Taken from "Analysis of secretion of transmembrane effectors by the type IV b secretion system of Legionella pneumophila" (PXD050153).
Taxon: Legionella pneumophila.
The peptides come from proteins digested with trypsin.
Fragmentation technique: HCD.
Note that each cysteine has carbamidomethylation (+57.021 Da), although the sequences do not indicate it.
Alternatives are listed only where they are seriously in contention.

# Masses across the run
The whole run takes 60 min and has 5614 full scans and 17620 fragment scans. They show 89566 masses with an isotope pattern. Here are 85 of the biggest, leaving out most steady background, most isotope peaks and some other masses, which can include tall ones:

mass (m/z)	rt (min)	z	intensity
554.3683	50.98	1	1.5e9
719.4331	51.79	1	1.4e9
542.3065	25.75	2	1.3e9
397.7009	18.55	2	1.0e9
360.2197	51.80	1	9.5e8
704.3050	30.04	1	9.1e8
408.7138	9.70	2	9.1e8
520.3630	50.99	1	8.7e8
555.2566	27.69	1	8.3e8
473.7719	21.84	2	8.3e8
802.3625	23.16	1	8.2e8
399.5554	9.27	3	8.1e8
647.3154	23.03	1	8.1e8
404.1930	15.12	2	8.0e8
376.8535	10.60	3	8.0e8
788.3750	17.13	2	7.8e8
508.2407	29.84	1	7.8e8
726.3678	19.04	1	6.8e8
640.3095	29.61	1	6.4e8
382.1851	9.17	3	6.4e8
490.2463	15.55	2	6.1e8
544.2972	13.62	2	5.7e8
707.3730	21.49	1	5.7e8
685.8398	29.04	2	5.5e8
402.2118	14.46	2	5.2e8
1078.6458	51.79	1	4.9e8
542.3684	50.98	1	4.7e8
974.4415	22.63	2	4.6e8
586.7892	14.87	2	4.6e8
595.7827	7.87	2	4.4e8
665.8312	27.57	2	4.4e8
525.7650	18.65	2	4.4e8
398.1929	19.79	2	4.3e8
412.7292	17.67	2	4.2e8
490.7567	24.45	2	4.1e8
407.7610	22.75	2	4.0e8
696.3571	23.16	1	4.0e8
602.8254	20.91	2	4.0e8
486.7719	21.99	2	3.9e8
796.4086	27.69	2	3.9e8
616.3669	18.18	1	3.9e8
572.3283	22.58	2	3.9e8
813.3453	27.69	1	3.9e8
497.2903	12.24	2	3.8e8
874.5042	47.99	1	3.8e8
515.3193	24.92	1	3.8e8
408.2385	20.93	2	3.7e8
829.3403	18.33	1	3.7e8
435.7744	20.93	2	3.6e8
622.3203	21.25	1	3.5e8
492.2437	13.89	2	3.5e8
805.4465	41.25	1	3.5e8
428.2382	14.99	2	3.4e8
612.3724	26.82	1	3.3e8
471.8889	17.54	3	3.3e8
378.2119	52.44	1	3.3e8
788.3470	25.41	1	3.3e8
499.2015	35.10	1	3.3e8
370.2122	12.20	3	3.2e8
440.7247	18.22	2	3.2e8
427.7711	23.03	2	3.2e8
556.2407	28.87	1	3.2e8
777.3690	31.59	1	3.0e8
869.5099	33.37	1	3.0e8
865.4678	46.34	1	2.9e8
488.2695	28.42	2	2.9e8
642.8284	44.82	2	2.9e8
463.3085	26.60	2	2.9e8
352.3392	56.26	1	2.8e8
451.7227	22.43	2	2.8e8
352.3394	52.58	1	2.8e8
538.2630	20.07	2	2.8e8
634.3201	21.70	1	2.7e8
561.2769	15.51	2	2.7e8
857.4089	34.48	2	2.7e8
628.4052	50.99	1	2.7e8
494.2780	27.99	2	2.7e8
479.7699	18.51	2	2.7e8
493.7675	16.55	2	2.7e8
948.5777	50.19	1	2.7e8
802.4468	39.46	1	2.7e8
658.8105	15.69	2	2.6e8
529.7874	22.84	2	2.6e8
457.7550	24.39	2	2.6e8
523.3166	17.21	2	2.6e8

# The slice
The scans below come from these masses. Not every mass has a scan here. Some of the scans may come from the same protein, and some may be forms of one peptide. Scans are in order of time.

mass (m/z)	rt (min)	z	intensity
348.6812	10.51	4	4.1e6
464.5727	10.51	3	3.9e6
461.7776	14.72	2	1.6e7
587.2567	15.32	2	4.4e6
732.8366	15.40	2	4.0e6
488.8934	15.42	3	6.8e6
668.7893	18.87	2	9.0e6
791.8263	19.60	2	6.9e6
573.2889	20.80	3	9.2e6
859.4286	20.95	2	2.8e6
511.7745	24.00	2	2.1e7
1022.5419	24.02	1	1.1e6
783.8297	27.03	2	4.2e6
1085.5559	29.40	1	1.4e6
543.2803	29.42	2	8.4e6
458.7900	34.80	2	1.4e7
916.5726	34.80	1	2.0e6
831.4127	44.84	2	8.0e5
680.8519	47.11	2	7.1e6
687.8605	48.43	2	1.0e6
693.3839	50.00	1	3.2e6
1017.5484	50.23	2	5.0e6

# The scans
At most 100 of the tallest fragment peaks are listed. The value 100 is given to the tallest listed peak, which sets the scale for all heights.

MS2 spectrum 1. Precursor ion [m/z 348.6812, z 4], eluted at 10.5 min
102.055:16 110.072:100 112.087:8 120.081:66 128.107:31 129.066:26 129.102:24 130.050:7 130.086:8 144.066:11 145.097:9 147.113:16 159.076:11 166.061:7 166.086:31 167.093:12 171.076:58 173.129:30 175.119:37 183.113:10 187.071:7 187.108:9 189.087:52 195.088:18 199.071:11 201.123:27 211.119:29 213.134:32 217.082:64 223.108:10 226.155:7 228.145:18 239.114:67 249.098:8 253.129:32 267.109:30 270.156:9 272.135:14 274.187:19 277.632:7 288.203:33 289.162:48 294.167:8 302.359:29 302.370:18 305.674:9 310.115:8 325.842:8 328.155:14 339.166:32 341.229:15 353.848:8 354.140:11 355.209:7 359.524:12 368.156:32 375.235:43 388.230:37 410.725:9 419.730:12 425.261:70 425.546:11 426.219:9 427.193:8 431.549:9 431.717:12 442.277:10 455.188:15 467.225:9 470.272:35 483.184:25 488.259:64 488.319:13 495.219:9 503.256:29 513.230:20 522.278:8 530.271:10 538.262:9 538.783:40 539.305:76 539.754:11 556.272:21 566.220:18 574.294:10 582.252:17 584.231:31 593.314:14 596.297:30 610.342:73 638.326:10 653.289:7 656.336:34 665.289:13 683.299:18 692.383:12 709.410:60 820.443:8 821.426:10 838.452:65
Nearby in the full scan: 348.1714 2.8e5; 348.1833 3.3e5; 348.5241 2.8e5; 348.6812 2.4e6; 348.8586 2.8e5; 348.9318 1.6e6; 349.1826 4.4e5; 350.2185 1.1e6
Match: VTDTHEVANHRL
Probability correct: 99%
Alternative assignments: nothing close
Protein: Dot/Icm T4SS effector (lpg1851, Q5ZUE7)
Annotated peaks: [(288.203, "y2"), (425.261, "y3"), (213.134, "y3²⁺"), (539.305, "y4"), (270.156, "y4²⁺"), (610.342, "y5"), (305.674, "y5²⁺"), (709.410, "y6"), (355.209, "y6²⁺"), (838.452, "y7"), (419.730, "y7²⁺"), (488.259, "y8²⁺"), (325.842, "y8³⁺"), (538.783, "y9²⁺"), (359.524, "y9³⁺"), (596.297, "y10²⁺"), (431.549, "y11³⁺"), (201.123, "b2"), (277.632, "b5²⁺"), (683.299, "b6"), (522.278, "y4-NH3"), (593.314, "y5-NH3"), (692.383, "y6-NH3"), (820.443, "y7-H2O"), (821.426, "y7-NH3"), (410.725, "y7-H2O²⁺"), (530.271, "y9-NH3²⁺"), (183.113, "b2-H2O"), (665.289, "b6-H2O"), (173.129, "a2"), (354.140, "internal DTH"), (368.156, "internal THE"), (455.188, "internal TDTH"), (467.225, "internal THEV"), (483.184, "internal DTHE"), (102.055, "imm(E)"), (110.072, "imm(H)"), (112.087, "imm(R-NH3)")]

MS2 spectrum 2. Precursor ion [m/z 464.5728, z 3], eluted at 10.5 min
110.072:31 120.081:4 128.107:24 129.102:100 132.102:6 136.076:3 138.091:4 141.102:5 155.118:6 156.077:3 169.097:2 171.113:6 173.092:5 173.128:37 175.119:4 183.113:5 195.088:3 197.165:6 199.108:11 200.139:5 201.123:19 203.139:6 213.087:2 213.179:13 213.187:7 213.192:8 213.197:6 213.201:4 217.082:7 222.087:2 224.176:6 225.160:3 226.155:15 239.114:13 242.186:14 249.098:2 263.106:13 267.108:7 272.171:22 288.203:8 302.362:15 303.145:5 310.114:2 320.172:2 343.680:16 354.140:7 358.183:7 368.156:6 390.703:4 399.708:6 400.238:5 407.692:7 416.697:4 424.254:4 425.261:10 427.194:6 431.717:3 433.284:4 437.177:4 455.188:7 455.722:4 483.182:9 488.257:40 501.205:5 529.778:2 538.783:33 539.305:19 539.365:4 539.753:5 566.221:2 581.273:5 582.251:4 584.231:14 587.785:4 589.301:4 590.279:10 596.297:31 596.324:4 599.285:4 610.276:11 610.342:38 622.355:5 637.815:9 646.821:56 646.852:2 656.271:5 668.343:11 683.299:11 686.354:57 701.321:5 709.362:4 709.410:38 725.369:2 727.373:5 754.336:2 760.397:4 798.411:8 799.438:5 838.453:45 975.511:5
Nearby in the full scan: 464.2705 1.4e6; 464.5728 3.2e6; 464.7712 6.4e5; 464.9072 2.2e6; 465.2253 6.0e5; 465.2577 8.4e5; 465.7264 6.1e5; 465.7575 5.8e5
Same neutral mass as scan 1, at another charge and at about the same time. Shared peaks include that scan's y3, y4, y5, y6, y7, y8²⁺, y9²⁺ and y10²⁺.
Match: VTDTHEVANHRL
Probability correct: 99%
Alternative assignments: nothing close
Protein: Dot/Icm T4SS effector (lpg1851, Q5ZUE7)
Annotated peaks: [(132.102, "y1"), (288.203, "y2"), (425.261, "y3"), (539.305, "y4"), (610.342, "y5"), (709.410, "y6"), (838.453, "y7"), (975.511, "y8"), (488.257, "y8²⁺"), (538.783, "y9²⁺"), (596.297, "y10²⁺"), (646.821, "y11²⁺"), (201.123, "b2"), (683.299, "b6"), (529.778, "y9-H2O²⁺"), (587.785, "y10-NH3²⁺"), (637.815, "y11-H2O²⁺"), (183.113, "b2-H2O"), (173.128, "a2"), (171.113, "internal VA"), (217.082, "internal TD"), (239.114, "internal TH"), (249.098, "internal HE-H2O"), (267.108, "internal HE"), (354.140, "internal DTH"), (368.156, "internal THE"), (455.188, "internal TDTH"), (483.182, "internal DTHE"), (110.072, "imm(H)")]

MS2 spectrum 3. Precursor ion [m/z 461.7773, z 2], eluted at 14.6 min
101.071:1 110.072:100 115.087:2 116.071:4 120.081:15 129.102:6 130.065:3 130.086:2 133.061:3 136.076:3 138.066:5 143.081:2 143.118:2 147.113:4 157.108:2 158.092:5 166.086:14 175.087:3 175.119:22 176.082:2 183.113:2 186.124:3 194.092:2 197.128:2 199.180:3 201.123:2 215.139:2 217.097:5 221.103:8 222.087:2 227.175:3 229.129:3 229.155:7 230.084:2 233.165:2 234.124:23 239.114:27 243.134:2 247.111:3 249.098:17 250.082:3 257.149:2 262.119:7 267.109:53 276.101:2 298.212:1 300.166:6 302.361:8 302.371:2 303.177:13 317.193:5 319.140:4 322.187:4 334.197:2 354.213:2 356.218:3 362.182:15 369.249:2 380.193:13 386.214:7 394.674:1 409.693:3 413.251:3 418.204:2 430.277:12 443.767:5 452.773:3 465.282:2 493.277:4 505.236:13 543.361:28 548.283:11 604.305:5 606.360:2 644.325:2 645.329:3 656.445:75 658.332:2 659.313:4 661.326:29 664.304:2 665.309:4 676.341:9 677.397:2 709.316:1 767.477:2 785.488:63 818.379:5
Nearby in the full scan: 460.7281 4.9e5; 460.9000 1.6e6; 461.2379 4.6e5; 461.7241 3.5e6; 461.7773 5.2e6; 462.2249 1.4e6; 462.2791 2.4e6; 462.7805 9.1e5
Match: HEIIIAAR
Probability correct: 99%
Alternative assignments: nothing close
Protein: Dot/Icm T4SS effector (lpg1851, Q5ZUE7)
Annotated peaks: [(175.119, "y1"), (317.193, "y3"), (430.277, "y4"), (543.361, "y5"), (656.445, "y6"), (785.488, "y7"), (267.109, "b2"), (380.193, "b3"), (493.277, "b4"), (606.360, "b5"), (677.397, "b6"), (157.108, "y1-H2O"), (158.092, "y1-NH3"), (229.129, "y2-NH3"), (300.166, "y3-NH3"), (413.251, "y4-NH3"), (767.477, "y7-H2O"), (249.098, "b2-H2O"), (362.182, "b3-H2O"), (239.114, "a2"), (465.282, "a4"), (452.773, "precursor-H2O²⁺"), (115.087, "internal AA-CO"), (143.081, "internal AA"), (199.180, "internal II-CO"), (215.139, "internal EI-CO"), (227.175, "internal II"), (243.134, "internal EI"), (298.212, "internal IIA"), (356.218, "internal EII"), (369.249, "internal IIAA"), (110.072, "imm(H)")]

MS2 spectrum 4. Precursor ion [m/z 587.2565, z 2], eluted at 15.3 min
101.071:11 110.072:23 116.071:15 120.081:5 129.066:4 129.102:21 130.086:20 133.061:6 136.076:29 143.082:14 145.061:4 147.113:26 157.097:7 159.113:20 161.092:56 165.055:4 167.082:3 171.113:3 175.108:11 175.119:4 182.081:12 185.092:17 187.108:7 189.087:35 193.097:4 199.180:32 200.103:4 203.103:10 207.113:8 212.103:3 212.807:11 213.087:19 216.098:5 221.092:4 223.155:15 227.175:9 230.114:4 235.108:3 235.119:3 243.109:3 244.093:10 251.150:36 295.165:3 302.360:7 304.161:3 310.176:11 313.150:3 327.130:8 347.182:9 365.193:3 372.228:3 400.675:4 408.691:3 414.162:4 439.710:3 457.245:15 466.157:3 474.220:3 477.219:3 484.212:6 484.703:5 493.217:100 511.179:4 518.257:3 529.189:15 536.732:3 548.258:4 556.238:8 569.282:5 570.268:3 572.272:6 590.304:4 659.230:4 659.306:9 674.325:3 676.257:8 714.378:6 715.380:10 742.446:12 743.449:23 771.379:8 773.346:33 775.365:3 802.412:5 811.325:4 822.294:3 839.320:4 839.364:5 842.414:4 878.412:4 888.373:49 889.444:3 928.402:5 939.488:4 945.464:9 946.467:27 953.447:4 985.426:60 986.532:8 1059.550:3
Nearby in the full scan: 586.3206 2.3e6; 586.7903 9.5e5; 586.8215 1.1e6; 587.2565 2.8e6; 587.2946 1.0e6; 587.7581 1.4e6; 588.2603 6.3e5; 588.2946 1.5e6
Match: TSPDNSDFYK
Probability correct: 99%
Alternative assignments: nothing close
Protein: Dot/Icm T4SS effector (lpg1851, Q5ZUE7)
Annotated peaks: [(147.113, "y1"), (310.176, "y2"), (457.245, "y3"), (572.272, "y4"), (659.306, "y5"), (773.346, "y6"), (888.373, "y7"), (985.426, "y8"), (493.217, "y8²⁺"), (536.732, "y9²⁺"), (189.087, "b2"), (129.102, "y1-H2O"), (130.086, "y1-NH3"), (484.212, "y8-H2O²⁺"), (484.703, "y8-NH3²⁺"), (161.092, "a2"), (157.097, "internal SP-CO"), (167.082, "internal SP-H2O"), (185.092, "internal SP"), (213.087, "internal PD"), (327.130, "internal PDN"), (414.162, "internal SPDN"), (529.189, "internal PDNSD"), (676.257, "internal PDNSDF"), (120.081, "imm(F)"), (136.076, "imm(Y)")]

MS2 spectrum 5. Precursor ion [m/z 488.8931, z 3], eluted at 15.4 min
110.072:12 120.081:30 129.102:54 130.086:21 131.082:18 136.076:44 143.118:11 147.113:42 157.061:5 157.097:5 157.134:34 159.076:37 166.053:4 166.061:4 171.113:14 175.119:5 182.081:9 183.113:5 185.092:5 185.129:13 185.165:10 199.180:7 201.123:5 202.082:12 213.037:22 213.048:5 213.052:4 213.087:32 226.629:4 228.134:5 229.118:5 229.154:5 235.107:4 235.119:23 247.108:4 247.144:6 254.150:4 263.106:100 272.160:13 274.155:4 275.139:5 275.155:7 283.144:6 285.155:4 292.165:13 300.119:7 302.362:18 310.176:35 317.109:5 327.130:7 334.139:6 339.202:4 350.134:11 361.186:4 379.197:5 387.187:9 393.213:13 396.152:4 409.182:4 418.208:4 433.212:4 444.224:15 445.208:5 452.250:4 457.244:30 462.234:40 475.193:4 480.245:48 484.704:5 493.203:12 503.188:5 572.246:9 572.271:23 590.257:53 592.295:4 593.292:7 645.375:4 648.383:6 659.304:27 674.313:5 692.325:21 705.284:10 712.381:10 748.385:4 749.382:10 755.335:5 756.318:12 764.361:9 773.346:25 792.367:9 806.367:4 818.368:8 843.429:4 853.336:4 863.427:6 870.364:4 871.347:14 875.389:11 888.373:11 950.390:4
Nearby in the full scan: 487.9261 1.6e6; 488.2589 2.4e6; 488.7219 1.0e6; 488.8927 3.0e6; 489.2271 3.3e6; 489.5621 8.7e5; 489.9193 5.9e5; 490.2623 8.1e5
Against scan 4, this peptide measures about 291.16 Da heavier. Shared peaks include scan 4's y1, y2, y3, y4, y5, y6 and y7. Moved by the same mass: that scan's b2 to 480.245 (b4 here).
Match: KYTSPDNSDFYK
Probability correct: 99%
Alternative assignments: nothing close
Protein: Dot/Icm T4SS effector (lpg1851, Q5ZUE7)
Annotated peaks: [(147.113, "y1"), (310.176, "y2"), (457.244, "y3"), (572.271, "y4"), (659.304, "y5"), (773.346, "y6"), (888.373, "y7"), (292.165, "b2"), (393.213, "b3"), (480.245, "b4"), (692.325, "b6"), (806.367, "b7"), (129.102, "y1-H2O"), (130.086, "y1-NH3"), (755.335, "y6-H2O"), (756.318, "y6-NH3"), (870.364, "y7-H2O"), (871.347, "y7-NH3"), (484.704, "y8-NH3²⁺"), (274.155, "b2-H2O"), (275.139, "b2-NH3"), (462.234, "b4-H2O"), (674.313, "b6-H2O"), (875.389, "b8-H2O"), (452.250, "a4"), (300.119, "internal SPD"), (317.109, "internal DNS"), (327.130, "internal PDN"), (350.134, "internal SDF"), (120.081, "imm(F)"), (136.076, "imm(Y)")]

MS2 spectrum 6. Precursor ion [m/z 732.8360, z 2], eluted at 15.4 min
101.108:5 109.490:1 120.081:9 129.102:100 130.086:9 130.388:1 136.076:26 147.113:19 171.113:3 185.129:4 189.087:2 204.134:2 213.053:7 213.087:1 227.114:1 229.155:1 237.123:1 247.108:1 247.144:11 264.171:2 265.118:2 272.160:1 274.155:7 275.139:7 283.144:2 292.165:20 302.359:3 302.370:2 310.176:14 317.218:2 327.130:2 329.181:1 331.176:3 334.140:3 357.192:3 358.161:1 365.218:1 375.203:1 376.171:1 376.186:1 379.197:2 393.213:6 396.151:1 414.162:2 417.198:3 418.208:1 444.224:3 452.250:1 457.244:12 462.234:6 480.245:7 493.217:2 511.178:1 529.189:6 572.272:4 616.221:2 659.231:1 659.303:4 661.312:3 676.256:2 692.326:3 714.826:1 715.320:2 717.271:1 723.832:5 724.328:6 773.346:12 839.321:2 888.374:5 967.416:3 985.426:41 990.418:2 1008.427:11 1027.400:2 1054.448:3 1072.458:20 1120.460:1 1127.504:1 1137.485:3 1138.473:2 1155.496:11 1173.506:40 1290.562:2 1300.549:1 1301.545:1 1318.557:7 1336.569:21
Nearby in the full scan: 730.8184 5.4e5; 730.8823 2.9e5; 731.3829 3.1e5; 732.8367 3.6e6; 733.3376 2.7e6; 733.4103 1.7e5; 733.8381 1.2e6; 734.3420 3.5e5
Same neutral mass as scan 5, in a different charge state and at about the same time. Shared peaks include that scan's b6, y1, y2, y3, y4, y5, y6 and y7.
Match: KYTSPDNSDFYK
Probability correct: 99%
Alternative assignments: nothing close
Protein: Dot/Icm T4SS effector (lpg1851, Q5ZUE7)
Annotated peaks: [(147.113, "y1"), (310.176, "y2"), (457.244, "y3"), (572.272, "y4"), (659.303, "y5"), (773.346, "y6"), (888.374, "y7"), (985.426, "y8"), (493.217, "y8²⁺"), (1072.458, "y9"), (1173.506, "y10"), (1336.569, "y11"), (292.165, "b2"), (393.213, "b3"), (480.245, "b4"), (692.326, "b6"), (1008.427, "b9"), (1155.496, "b10"), (1318.557, "b11"), (129.102, "y1-H2O"), (130.086, "y1-NH3"), (967.416, "y8-H2O"), (1054.448, "y9-H2O"), (274.155, "b2-H2O"), (275.139, "b2-NH3"), (375.203, "b3-H2O"), (376.186, "b3-NH3"), (462.234, "b4-H2O"), (990.418, "b9-H2O"), (1137.485, "b10-H2O"), (1138.473, "b10-NH3"), (1300.549, "b11-H2O"), (101.108, "a1"), (264.171, "a2"), (365.218, "a3"), (452.250, "a4"), (1127.504, "a10"), (1290.562, "a11"), (723.832, "precursor-H2O²⁺"), (724.328, "precursor-NH3²⁺"), (189.087, "internal TS"), (213.087, "internal PD"), (237.123, "internal YT-CO"), (247.108, "internal YT-H2O"), (265.118, "internal YT"), (327.130, "internal PDN"), (414.162, "internal SPDN"), (529.189, "internal PDNSD"), (676.256, "internal PDNSDF"), (120.081, "imm(F)"), (136.076, "imm(Y)"), (1301.545, "b11-H2O iso1")]

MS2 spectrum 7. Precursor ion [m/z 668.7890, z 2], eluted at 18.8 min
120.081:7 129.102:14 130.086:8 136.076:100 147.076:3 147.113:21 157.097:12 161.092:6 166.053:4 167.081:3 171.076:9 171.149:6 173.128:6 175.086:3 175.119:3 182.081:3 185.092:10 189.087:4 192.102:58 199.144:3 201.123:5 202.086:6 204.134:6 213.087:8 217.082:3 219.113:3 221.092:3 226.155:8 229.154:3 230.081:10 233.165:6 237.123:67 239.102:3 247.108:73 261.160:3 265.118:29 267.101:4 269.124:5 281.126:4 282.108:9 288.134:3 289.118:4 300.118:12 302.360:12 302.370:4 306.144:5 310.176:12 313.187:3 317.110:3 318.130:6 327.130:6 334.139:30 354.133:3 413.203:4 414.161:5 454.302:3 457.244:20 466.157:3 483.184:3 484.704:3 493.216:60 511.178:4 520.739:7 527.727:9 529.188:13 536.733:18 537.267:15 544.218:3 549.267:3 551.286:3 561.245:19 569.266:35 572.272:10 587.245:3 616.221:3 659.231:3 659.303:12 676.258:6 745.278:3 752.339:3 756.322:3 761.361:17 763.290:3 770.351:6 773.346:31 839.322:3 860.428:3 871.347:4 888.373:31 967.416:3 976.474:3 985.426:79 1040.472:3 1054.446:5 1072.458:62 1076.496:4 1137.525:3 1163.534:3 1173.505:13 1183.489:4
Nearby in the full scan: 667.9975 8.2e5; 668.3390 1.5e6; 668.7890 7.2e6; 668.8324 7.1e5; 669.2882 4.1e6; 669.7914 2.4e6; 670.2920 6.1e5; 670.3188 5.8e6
Relative to scan 6, the neutral mass is about 128.09 Da lighter. The peaks in common include scan 6's y4, y5, y6, y7, y8, y8²⁺, y9 and y10. Shifted by that mass: that scan's b3 to 265.118 (b2 here).
Match: YTSPDNSDFYK
Probability correct: 99%
Alternative assignments: nothing close
Protein: Dot/Icm T4SS effector (lpg1851, Q5ZUE7)
Annotated peaks: [(147.113, "y1"), (310.176, "y2"), (457.244, "y3"), (572.272, "y4"), (659.303, "y5"), (773.346, "y6"), (888.373, "y7"), (985.426, "y8"), (493.216, "y8²⁺"), (1072.458, "y9"), (536.733, "y9²⁺"), (1173.505, "y10"), (265.118, "b2"), (129.102, "y1-H2O"), (130.086, "y1-NH3"), (756.322, "y6-NH3"), (871.347, "y7-NH3"), (967.416, "y8-H2O"), (484.704, "y8-NH3²⁺"), (1054.446, "y9-H2O"), (527.727, "y9-H2O²⁺"), (247.108, "b2-H2O"), (334.139, "b3-H2O"), (237.123, "a2"), (157.097, "internal SP-CO"), (161.092, "internal TS-CO"), (167.081, "internal SP-H2O"), (171.076, "internal TS-H2O"), (185.092, "internal SP"), (189.087, "internal TS"), (213.087, "internal PD"), (282.108, "internal SPD-H2O"), (300.118, "internal SPD"), (317.110, "internal DNS"), (327.130, "internal PDN"), (414.161, "internal SPDN"), (529.188, "internal PDNSD"), (676.258, "internal PDNSDF"), (120.081, "imm(F)"), (136.076, "imm(Y)")]

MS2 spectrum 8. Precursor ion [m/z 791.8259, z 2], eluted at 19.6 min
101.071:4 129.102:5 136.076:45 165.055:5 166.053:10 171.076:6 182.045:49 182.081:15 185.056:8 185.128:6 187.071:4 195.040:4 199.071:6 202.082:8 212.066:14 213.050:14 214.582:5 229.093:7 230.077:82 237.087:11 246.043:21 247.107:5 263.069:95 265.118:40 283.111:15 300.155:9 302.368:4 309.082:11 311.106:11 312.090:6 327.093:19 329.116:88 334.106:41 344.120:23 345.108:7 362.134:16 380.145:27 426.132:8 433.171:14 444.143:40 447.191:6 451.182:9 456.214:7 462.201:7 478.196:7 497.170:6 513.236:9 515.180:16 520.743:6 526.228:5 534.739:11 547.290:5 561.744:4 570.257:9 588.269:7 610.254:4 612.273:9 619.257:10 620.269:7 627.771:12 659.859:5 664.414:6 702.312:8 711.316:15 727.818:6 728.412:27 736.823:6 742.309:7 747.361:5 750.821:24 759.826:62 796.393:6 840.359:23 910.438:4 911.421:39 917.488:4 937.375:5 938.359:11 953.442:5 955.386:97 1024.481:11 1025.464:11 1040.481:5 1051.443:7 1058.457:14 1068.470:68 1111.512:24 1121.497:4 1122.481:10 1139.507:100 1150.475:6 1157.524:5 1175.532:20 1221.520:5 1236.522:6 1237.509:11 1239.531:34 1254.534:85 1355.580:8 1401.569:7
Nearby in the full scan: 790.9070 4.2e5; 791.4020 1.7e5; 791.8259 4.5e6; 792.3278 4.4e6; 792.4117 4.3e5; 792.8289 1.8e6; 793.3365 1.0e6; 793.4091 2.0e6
Match: DNNPNREDLADM[Oxidation]Y
Probability correct: 99%
Alternative assignments: nothing close
Protein: Dot/Icm T4SS effector (lpg1851, Q5ZUE7)
Annotated peaks: [(182.081, "y1"), (329.116, "y2"), (444.143, "y3"), (515.180, "y4"), (1239.531, "y10"), (620.269, "y10²⁺"), (230.077, "b2"), (344.120, "b3"), (711.316, "b6"), (840.359, "b7"), (955.386, "b8"), (478.196, "b8²⁺"), (1068.470, "b9"), (534.739, "b9²⁺"), (1139.507, "b10"), (570.257, "b10²⁺"), (1254.534, "b11"), (627.771, "b11²⁺"), (1401.569, "b12"), (265.118, "y2-CH4SO"), (311.106, "y2-H2O"), (380.145, "y3-CH4SO"), (426.132, "y3-H2O"), (451.182, "y4-CH4SO"), (497.170, "y4-H2O"), (610.254, "y5-H2O"), (1175.532, "y10-CH4SO"), (1221.520, "y10-H2O"), (588.269, "y10-CH4SO²⁺"), (212.066, "b2-H2O"), (213.050, "b2-NH3"), (327.093, "b3-NH3"), (937.375, "b8-H2O"), (938.359, "b8-NH3"), (1051.443, "b9-NH3"), (526.228, "b9-NH3²⁺"), (1121.497, "b10-H2O"), (1122.481, "b10-NH3"), (561.744, "b10-NH3²⁺"), (1236.522, "b11-H2O"), (1237.509, "b11-NH3"), (619.257, "b11-NH3²⁺"), (202.082, "a2"), (1040.481, "a9"), (1111.512, "a10"), (759.826, "precursor-CH4SO²⁺"), (185.128, "internal LA"), (187.071, "internal AD"), (229.093, "internal NN"), (263.069, "internal DM[Oxidation]"), (300.155, "internal DLA"), (334.106, "internal ADM[Oxidation]"), (447.191, "internal LADM[Oxidation]"), (612.273, "internal PNRED"), (136.076, "imm(Y)")]

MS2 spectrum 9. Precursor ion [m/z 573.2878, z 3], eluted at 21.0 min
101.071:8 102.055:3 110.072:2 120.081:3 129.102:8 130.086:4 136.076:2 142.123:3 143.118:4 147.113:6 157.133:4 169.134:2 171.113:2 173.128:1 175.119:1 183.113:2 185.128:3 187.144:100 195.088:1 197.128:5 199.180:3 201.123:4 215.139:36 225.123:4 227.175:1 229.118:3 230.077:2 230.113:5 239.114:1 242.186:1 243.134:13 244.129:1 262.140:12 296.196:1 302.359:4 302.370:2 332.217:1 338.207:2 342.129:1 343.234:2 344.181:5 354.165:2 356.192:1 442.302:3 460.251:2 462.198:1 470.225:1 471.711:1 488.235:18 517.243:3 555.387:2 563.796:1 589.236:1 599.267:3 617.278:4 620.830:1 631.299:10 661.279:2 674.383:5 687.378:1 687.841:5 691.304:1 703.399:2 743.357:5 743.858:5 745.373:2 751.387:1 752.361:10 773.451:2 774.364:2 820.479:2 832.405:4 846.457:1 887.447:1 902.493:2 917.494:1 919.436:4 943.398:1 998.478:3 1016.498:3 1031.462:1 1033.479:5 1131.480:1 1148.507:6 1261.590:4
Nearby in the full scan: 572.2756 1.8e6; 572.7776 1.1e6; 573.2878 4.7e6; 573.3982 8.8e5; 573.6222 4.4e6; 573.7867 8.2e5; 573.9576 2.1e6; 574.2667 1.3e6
Match: TIELLDNSSKEPEDK
Probability correct: 99%
Alternative assignments: nothing close
Protein: Dot/Icm T4SS effector (lpg1851, Q5ZUE7)
Annotated peaks: [(147.113, "y1"), (262.140, "y2"), (488.235, "y4"), (617.278, "y5"), (745.373, "y6"), (832.405, "y7"), (919.436, "y8"), (1033.479, "y9"), (517.243, "y9²⁺"), (1148.507, "y10"), (1261.590, "y11"), (631.299, "y11²⁺"), (687.841, "y12²⁺"), (752.361, "y13²⁺"), (215.139, "b2"), (344.181, "b3"), (129.102, "y1-H2O"), (130.086, "y1-NH3"), (244.129, "y2-H2O"), (470.225, "y4-H2O"), (599.267, "y5-H2O"), (1131.480, "y10-NH3"), (743.357, "y13-H2O²⁺"), (197.128, "b2-H2O"), (187.144, "a2"), (199.180, "internal LL-CO"), (201.123, "internal LD-CO"), (225.123, "internal IE-H2O"), (227.175, "internal LL"), (229.118, "internal LD"), (230.077, "internal DN"), (243.134, "internal IE"), (342.129, "internal PED"), (102.055, "imm(E)"), (743.858, "y13-H2O²⁺ iso1")]

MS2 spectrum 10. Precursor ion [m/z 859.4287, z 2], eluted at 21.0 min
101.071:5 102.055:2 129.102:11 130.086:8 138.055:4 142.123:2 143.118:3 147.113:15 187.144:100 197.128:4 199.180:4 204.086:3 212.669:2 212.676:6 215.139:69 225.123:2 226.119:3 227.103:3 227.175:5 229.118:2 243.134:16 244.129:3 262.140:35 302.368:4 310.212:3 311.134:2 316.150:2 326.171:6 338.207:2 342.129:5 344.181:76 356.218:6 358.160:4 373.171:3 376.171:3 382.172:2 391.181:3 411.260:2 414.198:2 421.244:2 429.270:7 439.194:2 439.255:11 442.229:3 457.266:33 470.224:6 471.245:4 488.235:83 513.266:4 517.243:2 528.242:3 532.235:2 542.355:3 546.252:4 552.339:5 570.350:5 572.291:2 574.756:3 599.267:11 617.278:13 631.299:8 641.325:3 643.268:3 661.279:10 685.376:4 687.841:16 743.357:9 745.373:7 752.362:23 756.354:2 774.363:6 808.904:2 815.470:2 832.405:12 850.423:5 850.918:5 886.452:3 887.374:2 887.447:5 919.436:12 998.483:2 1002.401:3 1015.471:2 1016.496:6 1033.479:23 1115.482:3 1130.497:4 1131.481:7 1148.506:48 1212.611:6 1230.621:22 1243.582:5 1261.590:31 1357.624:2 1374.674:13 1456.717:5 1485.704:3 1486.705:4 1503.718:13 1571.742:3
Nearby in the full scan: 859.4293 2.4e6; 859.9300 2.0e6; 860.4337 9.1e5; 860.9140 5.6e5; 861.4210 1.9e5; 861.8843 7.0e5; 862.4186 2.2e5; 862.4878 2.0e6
The same neutral mass as scan 9, at another charge and at about the same time. Recurring here: scan 9's y8, y9, y9²⁺, y10, y11, y11²⁺, y12²⁺ and y13²⁺.
Match: TIELLDNSSKEPEDK
Probability correct: 99%
Alternative assignments: nothing close
Protein: Dot/Icm T4SS effector (lpg1851, Q5ZUE7)
Annotated peaks: [(147.113, "y1"), (262.140, "y2"), (391.181, "y3"), (488.235, "y4"), (617.278, "y5"), (745.373, "y6"), (832.405, "y7"), (919.436, "y8"), (1033.479, "y9"), (517.243, "y9²⁺"), (1148.506, "y10"), (574.756, "y10²⁺"), (1261.590, "y11"), (631.299, "y11²⁺"), (1374.674, "y12"), (687.841, "y12²⁺"), (1503.718, "y13"), (752.362, "y13²⁺"), (808.904, "y14²⁺"), (215.139, "b2"), (344.181, "b3"), (457.266, "b4"), (570.350, "b5"), (685.376, "b6"), (886.452, "b8"), (1230.621, "b11"), (1456.717, "b13"), (1571.742, "b14"), (129.102, "y1-H2O"), (130.086, "y1-NH3"), (244.129, "y2-H2O"), (373.171, "y3-H2O"), (470.224, "y4-H2O"), (599.267, "y5-H2O"), (1015.471, "y9-H2O"), (1130.497, "y10-H2O"), (1131.481, "y10-NH3"), (1243.582, "y11-H2O"), (1485.704, "y13-H2O"), (743.357, "y13-H2O²⁺"), (197.128, "b2-H2O"), (326.171, "b3-H2O"), (439.255, "b4-H2O"), (552.339, "b5-H2O"), (1212.611, "b11-H2O"), (187.144, "a2"), (429.270, "a4"), (542.355, "a5"), (850.423, "precursor-H2O²⁺"), (850.918, "precursor-NH3²⁺"), (199.180, "internal LL-CO"), (225.123, "internal IE-H2O"), (227.103, "internal EP"), (227.175, "internal LL"), (229.118, "internal LD"), (243.134, "internal IE"), (338.207, "internal IEL-H2O"), (342.129, "internal PED"), (356.218, "internal IEL"), (442.229, "internal SKEP"), (471.245, "internal ELLD"), (102.055, "imm(E)"), (1486.705, "y13-H2O iso1")]

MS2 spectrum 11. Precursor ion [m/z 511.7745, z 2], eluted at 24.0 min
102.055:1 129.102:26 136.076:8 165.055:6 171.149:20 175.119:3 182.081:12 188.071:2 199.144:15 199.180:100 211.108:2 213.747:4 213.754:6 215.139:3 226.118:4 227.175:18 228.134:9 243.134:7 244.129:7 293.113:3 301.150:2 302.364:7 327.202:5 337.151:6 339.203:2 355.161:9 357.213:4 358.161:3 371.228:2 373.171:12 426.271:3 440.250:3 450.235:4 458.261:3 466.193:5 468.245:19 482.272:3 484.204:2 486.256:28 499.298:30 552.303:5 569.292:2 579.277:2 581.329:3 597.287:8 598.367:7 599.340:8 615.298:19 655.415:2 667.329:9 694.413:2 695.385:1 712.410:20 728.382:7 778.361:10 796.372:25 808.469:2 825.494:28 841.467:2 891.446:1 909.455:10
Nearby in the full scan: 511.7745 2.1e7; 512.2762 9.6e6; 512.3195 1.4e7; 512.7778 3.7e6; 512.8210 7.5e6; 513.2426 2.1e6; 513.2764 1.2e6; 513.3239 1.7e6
Match: IIEDKLEY
Probability correct: 99%
Alternative assignments: nothing close
Protein: Dot/Icm T4SS effector (lpg1851, Q5ZUE7)
Annotated peaks: [(182.081, "y1"), (552.303, "y4"), (667.329, "y5"), (796.372, "y6"), (909.455, "y7"), (227.175, "b2"), (599.340, "b5"), (841.467, "b7"), (293.113, "y2-H2O"), (778.361, "y6-H2O"), (891.446, "y7-H2O"), (581.329, "b5-H2O"), (694.413, "b6-H2O"), (199.180, "a2"), (215.139, "internal IE-CO"), (243.134, "internal IE"), (244.129, "internal DK"), (355.161, "internal EDK-H2O"), (357.213, "internal DKL"), (358.161, "internal IED"), (371.228, "internal KLE"), (373.171, "internal EDK"), (486.256, "internal IEDK"), (102.055, "imm(E)"), (136.076, "imm(Y)")]

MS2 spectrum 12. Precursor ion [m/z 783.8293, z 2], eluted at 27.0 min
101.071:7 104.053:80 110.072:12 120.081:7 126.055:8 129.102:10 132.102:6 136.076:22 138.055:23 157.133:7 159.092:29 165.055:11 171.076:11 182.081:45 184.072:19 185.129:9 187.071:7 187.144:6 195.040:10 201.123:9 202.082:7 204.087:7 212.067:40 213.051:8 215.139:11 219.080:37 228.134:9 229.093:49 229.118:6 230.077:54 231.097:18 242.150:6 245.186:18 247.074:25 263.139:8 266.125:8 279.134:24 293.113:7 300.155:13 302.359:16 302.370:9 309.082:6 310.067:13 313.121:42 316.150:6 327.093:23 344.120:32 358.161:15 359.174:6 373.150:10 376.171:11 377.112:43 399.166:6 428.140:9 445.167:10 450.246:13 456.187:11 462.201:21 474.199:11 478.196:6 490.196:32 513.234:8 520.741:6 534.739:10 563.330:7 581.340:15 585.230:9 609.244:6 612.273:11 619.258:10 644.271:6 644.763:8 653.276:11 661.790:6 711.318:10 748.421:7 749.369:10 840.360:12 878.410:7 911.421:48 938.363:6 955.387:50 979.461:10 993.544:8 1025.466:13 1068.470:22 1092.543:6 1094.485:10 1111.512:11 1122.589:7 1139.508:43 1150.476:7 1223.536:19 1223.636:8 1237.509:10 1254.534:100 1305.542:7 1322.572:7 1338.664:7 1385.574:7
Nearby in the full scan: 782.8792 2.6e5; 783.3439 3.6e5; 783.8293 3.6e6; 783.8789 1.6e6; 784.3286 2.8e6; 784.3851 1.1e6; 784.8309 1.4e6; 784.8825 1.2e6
Compared with scan 8, this peptide measures about 15.99 Da lighter. Recurring here: scan 8's b7, b8, b8²⁺, b9, b9²⁺, b10, b11 and y1. Moved by the same mass: scan 8's b12 to 1385.574, y2 to 313.121, y10 to 1223.536.
Match: DNNPNREDLADMY
Probability correct: 99%
Alternative assignments: nothing close
Protein: Dot/Icm T4SS effector (lpg1851, Q5ZUE7)
Annotated peaks: [(182.081, "y1"), (313.121, "y2"), (612.273, "y5"), (1223.536, "y10"), (230.077, "b2"), (344.120, "b3"), (711.318, "b6"), (840.360, "b7"), (955.387, "b8"), (478.196, "b8²⁺"), (1068.470, "b9"), (534.739, "b9²⁺"), (1139.508, "b10"), (1254.534, "b11"), (1385.574, "b12"), (212.067, "b2-H2O"), (213.051, "b2-NH3"), (327.093, "b3-NH3"), (938.363, "b8-NH3"), (1237.509, "b11-NH3"), (619.258, "b11-NH3²⁺"), (202.082, "a2"), (1111.512, "a10"), (157.133, "internal LA-CO"), (185.129, "internal LA"), (187.071, "internal AD"), (201.123, "internal DL-CO"), (219.080, "internal DM-CO"), (229.093, "internal NN"), (229.118, "internal DL"), (247.074, "internal DM"), (300.155, "internal DLA"), (358.161, "internal EDL"), (104.053, "imm(M)"), (136.076, "imm(Y)")]

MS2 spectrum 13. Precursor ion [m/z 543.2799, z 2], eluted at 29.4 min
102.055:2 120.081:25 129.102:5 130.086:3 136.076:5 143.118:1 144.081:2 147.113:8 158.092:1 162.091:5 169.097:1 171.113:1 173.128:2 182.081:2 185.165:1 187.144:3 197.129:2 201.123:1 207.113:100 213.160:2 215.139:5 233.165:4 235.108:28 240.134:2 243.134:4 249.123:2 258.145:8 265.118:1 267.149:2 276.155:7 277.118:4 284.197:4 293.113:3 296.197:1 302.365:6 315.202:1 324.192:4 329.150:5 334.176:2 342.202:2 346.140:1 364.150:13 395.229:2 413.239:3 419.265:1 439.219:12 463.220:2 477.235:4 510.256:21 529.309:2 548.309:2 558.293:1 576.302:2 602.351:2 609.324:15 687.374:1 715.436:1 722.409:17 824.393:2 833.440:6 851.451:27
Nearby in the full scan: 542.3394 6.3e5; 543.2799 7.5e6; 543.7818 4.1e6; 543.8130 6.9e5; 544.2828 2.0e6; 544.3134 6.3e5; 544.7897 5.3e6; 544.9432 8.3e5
Match: SFELVAYEK
Probability correct: 99%
Alternative assignments: nothing close
Protein: Dot/Icm T4SS effector (lpg1851, Q5ZUE7)
Annotated peaks: [(147.113, "y1"), (276.155, "y2"), (439.219, "y3"), (510.256, "y4"), (609.324, "y5"), (722.409, "y6"), (851.451, "y7"), (235.108, "b2"), (364.150, "b3"), (477.235, "b4"), (576.302, "b5"), (129.102, "y1-H2O"), (130.086, "y1-NH3"), (258.145, "y2-H2O"), (833.440, "y7-H2O"), (346.140, "b3-H2O"), (558.293, "b5-H2O"), (207.113, "a2"), (548.309, "a5"), (143.118, "internal VA-CO"), (171.113, "internal VA"), (185.165, "internal LV-CO"), (213.160, "internal LV"), (215.139, "internal EL-CO"), (243.134, "internal EL"), (249.123, "internal FE-CO"), (265.118, "internal YE-CO"), (277.118, "internal FE"), (284.197, "internal LVA"), (293.113, "internal YE"), (324.192, "internal ELV-H2O"), (334.176, "internal VAY"), (342.202, "internal ELV"), (413.239, "internal ELVA"), (463.220, "internal VAYE"), (102.055, "imm(E)"), (120.081, "imm(F)"), (136.076, "imm(Y)")]

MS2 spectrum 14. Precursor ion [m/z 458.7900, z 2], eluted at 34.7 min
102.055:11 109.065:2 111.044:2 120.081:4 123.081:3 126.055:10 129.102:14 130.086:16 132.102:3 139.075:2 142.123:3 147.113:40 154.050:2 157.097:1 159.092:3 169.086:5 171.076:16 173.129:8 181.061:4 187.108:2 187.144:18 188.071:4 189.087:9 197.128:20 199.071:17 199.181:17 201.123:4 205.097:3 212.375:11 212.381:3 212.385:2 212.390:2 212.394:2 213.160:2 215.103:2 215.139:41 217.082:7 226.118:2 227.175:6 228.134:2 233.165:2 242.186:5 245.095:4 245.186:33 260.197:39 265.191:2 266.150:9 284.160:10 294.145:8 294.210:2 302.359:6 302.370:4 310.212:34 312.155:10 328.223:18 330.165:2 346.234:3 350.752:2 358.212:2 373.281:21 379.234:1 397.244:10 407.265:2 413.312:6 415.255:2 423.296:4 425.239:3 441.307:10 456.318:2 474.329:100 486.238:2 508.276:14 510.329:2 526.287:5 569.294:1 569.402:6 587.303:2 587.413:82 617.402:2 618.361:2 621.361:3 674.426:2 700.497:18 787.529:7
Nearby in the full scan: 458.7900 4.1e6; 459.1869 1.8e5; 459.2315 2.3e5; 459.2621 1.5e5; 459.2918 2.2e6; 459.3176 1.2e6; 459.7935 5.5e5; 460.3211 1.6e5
Match: ESIITLIK
Probability correct: 99%
Alternative assignments: nothing close
Protein: Dot/Icm T4SS effector (lpg1851, Q5ZUE7)
Annotated peaks: [(147.113, "y1"), (260.197, "y2"), (373.281, "y3"), (474.329, "y4"), (587.413, "y5"), (294.210, "y5²⁺"), (700.497, "y6"), (350.752, "y6²⁺"), (787.529, "y7"), (217.082, "b2"), (330.165, "b3"), (129.102, "y1-H2O"), (130.086, "y1-NH3"), (242.186, "y2-H2O"), (456.318, "y4-H2O"), (569.402, "y5-H2O"), (199.071, "b2-H2O"), (312.155, "b3-H2O"), (425.239, "b4-H2O"), (526.287, "b5-H2O"), (102.055, "a1"), (189.087, "a2"), (173.129, "internal SI-CO"), (187.144, "internal IT-CO"), (197.128, "internal IT-H2O"), (199.181, "internal II-CO"), (201.123, "internal SI"), (215.139, "internal IT"), (227.175, "internal II"), (310.212, "internal IIT-H2O"), (328.223, "internal IIT"), (415.255, "internal SIIT"), (441.307, "internal IITL")]

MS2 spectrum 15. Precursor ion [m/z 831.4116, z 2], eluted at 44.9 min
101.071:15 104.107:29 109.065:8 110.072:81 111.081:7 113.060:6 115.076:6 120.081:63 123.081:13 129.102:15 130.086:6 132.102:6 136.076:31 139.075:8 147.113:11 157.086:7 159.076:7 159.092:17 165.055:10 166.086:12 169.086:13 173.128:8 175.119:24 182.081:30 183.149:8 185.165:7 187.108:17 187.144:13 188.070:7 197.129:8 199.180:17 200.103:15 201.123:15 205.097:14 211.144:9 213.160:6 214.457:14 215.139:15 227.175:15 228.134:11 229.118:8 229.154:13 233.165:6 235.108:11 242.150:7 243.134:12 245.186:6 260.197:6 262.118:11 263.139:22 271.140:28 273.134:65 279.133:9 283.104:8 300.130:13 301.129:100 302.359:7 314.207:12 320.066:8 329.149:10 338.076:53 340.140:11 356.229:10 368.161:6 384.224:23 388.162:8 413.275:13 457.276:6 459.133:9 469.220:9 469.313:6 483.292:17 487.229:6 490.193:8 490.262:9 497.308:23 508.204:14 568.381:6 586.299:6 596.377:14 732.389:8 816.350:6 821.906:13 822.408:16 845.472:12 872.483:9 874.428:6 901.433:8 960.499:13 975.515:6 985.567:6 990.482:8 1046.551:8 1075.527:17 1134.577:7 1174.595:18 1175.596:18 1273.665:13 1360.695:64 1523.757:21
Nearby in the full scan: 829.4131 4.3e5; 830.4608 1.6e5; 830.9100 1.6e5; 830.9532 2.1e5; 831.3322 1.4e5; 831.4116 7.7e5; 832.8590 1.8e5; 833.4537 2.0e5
Match: HYSVVDDILELSDR as its M+1 isotope
Probability correct: 99%
Alternative assignments: nothing close
Protein: Dot/Icm T4SS effector (lpg1851, Q5ZUE7)
Annotated peaks: [(175.119, "y1"), (490.262, "y4"), (732.389, "y6"), (845.472, "y7"), (960.499, "y8"), (1075.527, "y9"), (1174.595, "y10"), (1273.665, "y11"), (1360.695, "y12"), (1523.757, "y13"), (301.129, "b2"), (388.162, "b3"), (487.229, "b4"), (586.299, "b5"), (816.350, "b7"), (469.220, "b4-H2O"), (273.134, "a2"), (821.906, "precursor-H2O²⁺"), (110.072, "imm(H)"), (136.076, "imm(Y)"), (822.408, "precursor-H2O²⁺ iso1"), (1175.596, "y10 iso1")]

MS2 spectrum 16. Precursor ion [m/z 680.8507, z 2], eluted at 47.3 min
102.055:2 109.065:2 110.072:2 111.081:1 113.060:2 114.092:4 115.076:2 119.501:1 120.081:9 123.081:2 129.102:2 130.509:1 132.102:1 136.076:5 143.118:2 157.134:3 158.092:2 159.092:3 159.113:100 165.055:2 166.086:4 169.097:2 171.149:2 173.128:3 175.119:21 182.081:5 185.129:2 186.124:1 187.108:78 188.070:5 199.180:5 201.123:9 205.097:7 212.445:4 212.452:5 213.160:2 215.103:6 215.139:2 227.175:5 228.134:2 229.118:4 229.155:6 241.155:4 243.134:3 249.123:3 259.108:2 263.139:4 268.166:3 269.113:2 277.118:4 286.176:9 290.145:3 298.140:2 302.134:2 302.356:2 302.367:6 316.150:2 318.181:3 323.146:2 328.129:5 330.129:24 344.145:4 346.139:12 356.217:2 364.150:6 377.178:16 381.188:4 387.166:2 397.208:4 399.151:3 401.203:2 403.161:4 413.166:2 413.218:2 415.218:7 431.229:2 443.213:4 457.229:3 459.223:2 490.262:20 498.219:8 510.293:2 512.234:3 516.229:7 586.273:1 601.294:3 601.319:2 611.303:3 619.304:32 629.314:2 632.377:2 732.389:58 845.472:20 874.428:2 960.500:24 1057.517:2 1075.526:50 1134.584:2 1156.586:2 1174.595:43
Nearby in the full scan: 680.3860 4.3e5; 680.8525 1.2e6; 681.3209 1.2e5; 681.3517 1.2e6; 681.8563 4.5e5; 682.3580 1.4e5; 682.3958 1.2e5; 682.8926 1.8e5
Match: SVVDDILELSDR
Probability correct: 99%
Alternative assignments: nothing close
Protein: Dot/Icm T4SS effector (lpg1851, Q5ZUE7)
Annotated peaks: [(175.119, "y1"), (290.145, "y2"), (377.178, "y3"), (490.262, "y4"), (619.304, "y5"), (732.389, "y6"), (845.472, "y7"), (960.500, "y8"), (1075.526, "y9"), (1174.595, "y10"), (187.108, "b2"), (286.176, "b3"), (401.203, "b4"), (516.229, "b5"), (629.314, "b6"), (158.092, "y1-NH3"), (601.294, "y5-H2O"), (1057.517, "y9-H2O"), (1156.586, "y10-H2O"), (169.097, "b2-H2O"), (268.166, "b3-H2O"), (498.219, "b5-H2O"), (611.303, "b6-H2O"), (159.113, "a2"), (601.319, "a6"), (173.128, "internal LS-CO"), (199.180, "internal IL-CO"), (201.123, "internal LS"), (215.103, "internal VD"), (215.139, "internal LE-CO"), (227.175, "internal IL"), (229.118, "internal DI"), (243.134, "internal LE"), (298.140, "internal LSD-H2O"), (316.150, "internal LSD"), (330.129, "internal VDD"), (344.145, "internal DDI"), (356.217, "internal ILE"), (443.213, "internal VDDI"), (457.229, "internal DDIL"), (102.055, "imm(E)")]

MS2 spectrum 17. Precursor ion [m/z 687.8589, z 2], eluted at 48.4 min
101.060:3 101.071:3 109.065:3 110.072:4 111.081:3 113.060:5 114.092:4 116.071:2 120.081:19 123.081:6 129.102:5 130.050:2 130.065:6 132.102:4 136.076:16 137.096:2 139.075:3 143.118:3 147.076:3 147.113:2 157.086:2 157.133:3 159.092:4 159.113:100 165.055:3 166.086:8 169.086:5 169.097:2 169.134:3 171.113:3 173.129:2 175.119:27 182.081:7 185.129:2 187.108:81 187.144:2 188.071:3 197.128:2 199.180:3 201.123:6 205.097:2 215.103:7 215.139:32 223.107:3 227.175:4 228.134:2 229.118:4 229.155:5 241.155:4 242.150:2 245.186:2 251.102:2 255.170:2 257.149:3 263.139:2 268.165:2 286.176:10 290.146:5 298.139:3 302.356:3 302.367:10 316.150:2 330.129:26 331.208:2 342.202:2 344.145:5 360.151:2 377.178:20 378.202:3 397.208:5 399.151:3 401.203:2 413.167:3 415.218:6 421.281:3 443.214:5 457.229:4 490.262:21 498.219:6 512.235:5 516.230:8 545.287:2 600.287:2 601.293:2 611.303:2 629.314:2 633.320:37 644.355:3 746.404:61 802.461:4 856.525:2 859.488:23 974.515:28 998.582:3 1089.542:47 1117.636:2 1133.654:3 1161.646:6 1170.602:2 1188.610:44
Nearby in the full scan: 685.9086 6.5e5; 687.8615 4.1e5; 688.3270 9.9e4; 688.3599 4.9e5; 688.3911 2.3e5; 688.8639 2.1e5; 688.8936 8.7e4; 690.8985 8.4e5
Match: SVVDDILELSER
Probability correct: 99%
Alternative assignments: nothing close
Protein: a variant or close relative of Dot/Icm T4SS effector (lpg1851, Q5ZUE7)
Annotated peaks: [(175.119, "y1"), (633.320, "y5"), (746.404, "y6"), (859.488, "y7"), (974.515, "y8"), (1089.542, "y9"), (1188.610, "y10"), (187.108, "b2"), (286.176, "b3"), (401.203, "b4"), (516.230, "b5"), (629.314, "b6"), (1170.602, "y10-H2O"), (169.097, "b2-H2O"), (268.165, "b3-H2O"), (498.219, "b5-H2O"), (611.303, "b6-H2O"), (159.113, "a2"), (173.129, "internal LS-CO"), (199.180, "internal IL-CO"), (201.123, "internal LS"), (215.103, "internal VD"), (227.175, "internal IL"), (229.118, "internal DI"), (330.129, "internal VDD"), (342.202, "internal DIL"), (344.145, "internal DDI"), (443.214, "internal VDDI"), (457.229, "internal DDIL")]

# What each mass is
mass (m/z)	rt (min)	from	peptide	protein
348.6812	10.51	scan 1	VTDTHEVANHRL	Dot/Icm T4SS effector (Q5ZUE7)
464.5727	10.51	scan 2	VTDTHEVANHRL	Dot/Icm T4SS effector (Q5ZUE7)
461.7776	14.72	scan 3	HEIIIAAR	Dot/Icm T4SS effector (Q5ZUE7)
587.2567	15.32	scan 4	TSPDNSDFYK	Dot/Icm T4SS effector (Q5ZUE7)
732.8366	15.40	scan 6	KYTSPDNSDFYK	Dot/Icm T4SS effector (Q5ZUE7)
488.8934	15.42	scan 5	KYTSPDNSDFYK	Dot/Icm T4SS effector (Q5ZUE7)
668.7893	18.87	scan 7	YTSPDNSDFYK	Dot/Icm T4SS effector (Q5ZUE7)
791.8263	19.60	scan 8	DNNPNREDLADM[Oxidation]Y	Dot/Icm T4SS effector (Q5ZUE7)
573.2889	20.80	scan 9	TIELLDNSSKEPEDK	Dot/Icm T4SS effector (Q5ZUE7)
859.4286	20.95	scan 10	TIELLDNSSKEPEDK	Dot/Icm T4SS effector (Q5ZUE7)
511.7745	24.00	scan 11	IIEDKLEY	Dot/Icm T4SS effector (Q5ZUE7)
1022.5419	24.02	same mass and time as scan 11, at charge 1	IIEDKLEY	Dot/Icm T4SS effector (Q5ZUE7)
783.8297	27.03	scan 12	DNNPNREDLADMY	Dot/Icm T4SS effector (Q5ZUE7)
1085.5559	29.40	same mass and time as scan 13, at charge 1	SFELVAYEK	Dot/Icm T4SS effector (Q5ZUE7)
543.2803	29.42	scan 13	SFELVAYEK	Dot/Icm T4SS effector (Q5ZUE7)
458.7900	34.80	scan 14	ESIITLIK	Dot/Icm T4SS effector (Q5ZUE7)
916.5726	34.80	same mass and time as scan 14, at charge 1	ESIITLIK	Dot/Icm T4SS effector (Q5ZUE7)
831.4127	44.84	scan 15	HYSVVDDILELSDR as its M+1 isotope	Dot/Icm T4SS effector (Q5ZUE7)
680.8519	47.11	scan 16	SVVDDILELSDR	Dot/Icm T4SS effector (Q5ZUE7)
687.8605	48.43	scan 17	SVVDDILELSER	a variant or close relative of Dot/Icm T4SS effector (Q5ZUE7)
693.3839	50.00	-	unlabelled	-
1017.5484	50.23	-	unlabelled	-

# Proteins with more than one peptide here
- Scans 1, 2, 3, 4, 5, 6, 7, 8, 9, 10, 11, 12, 13, 14, 15, 16 and 17: 13 peptides of Dot/Icm T4SS effector (lpg1851, Q5ZUE7) or of its close relatives.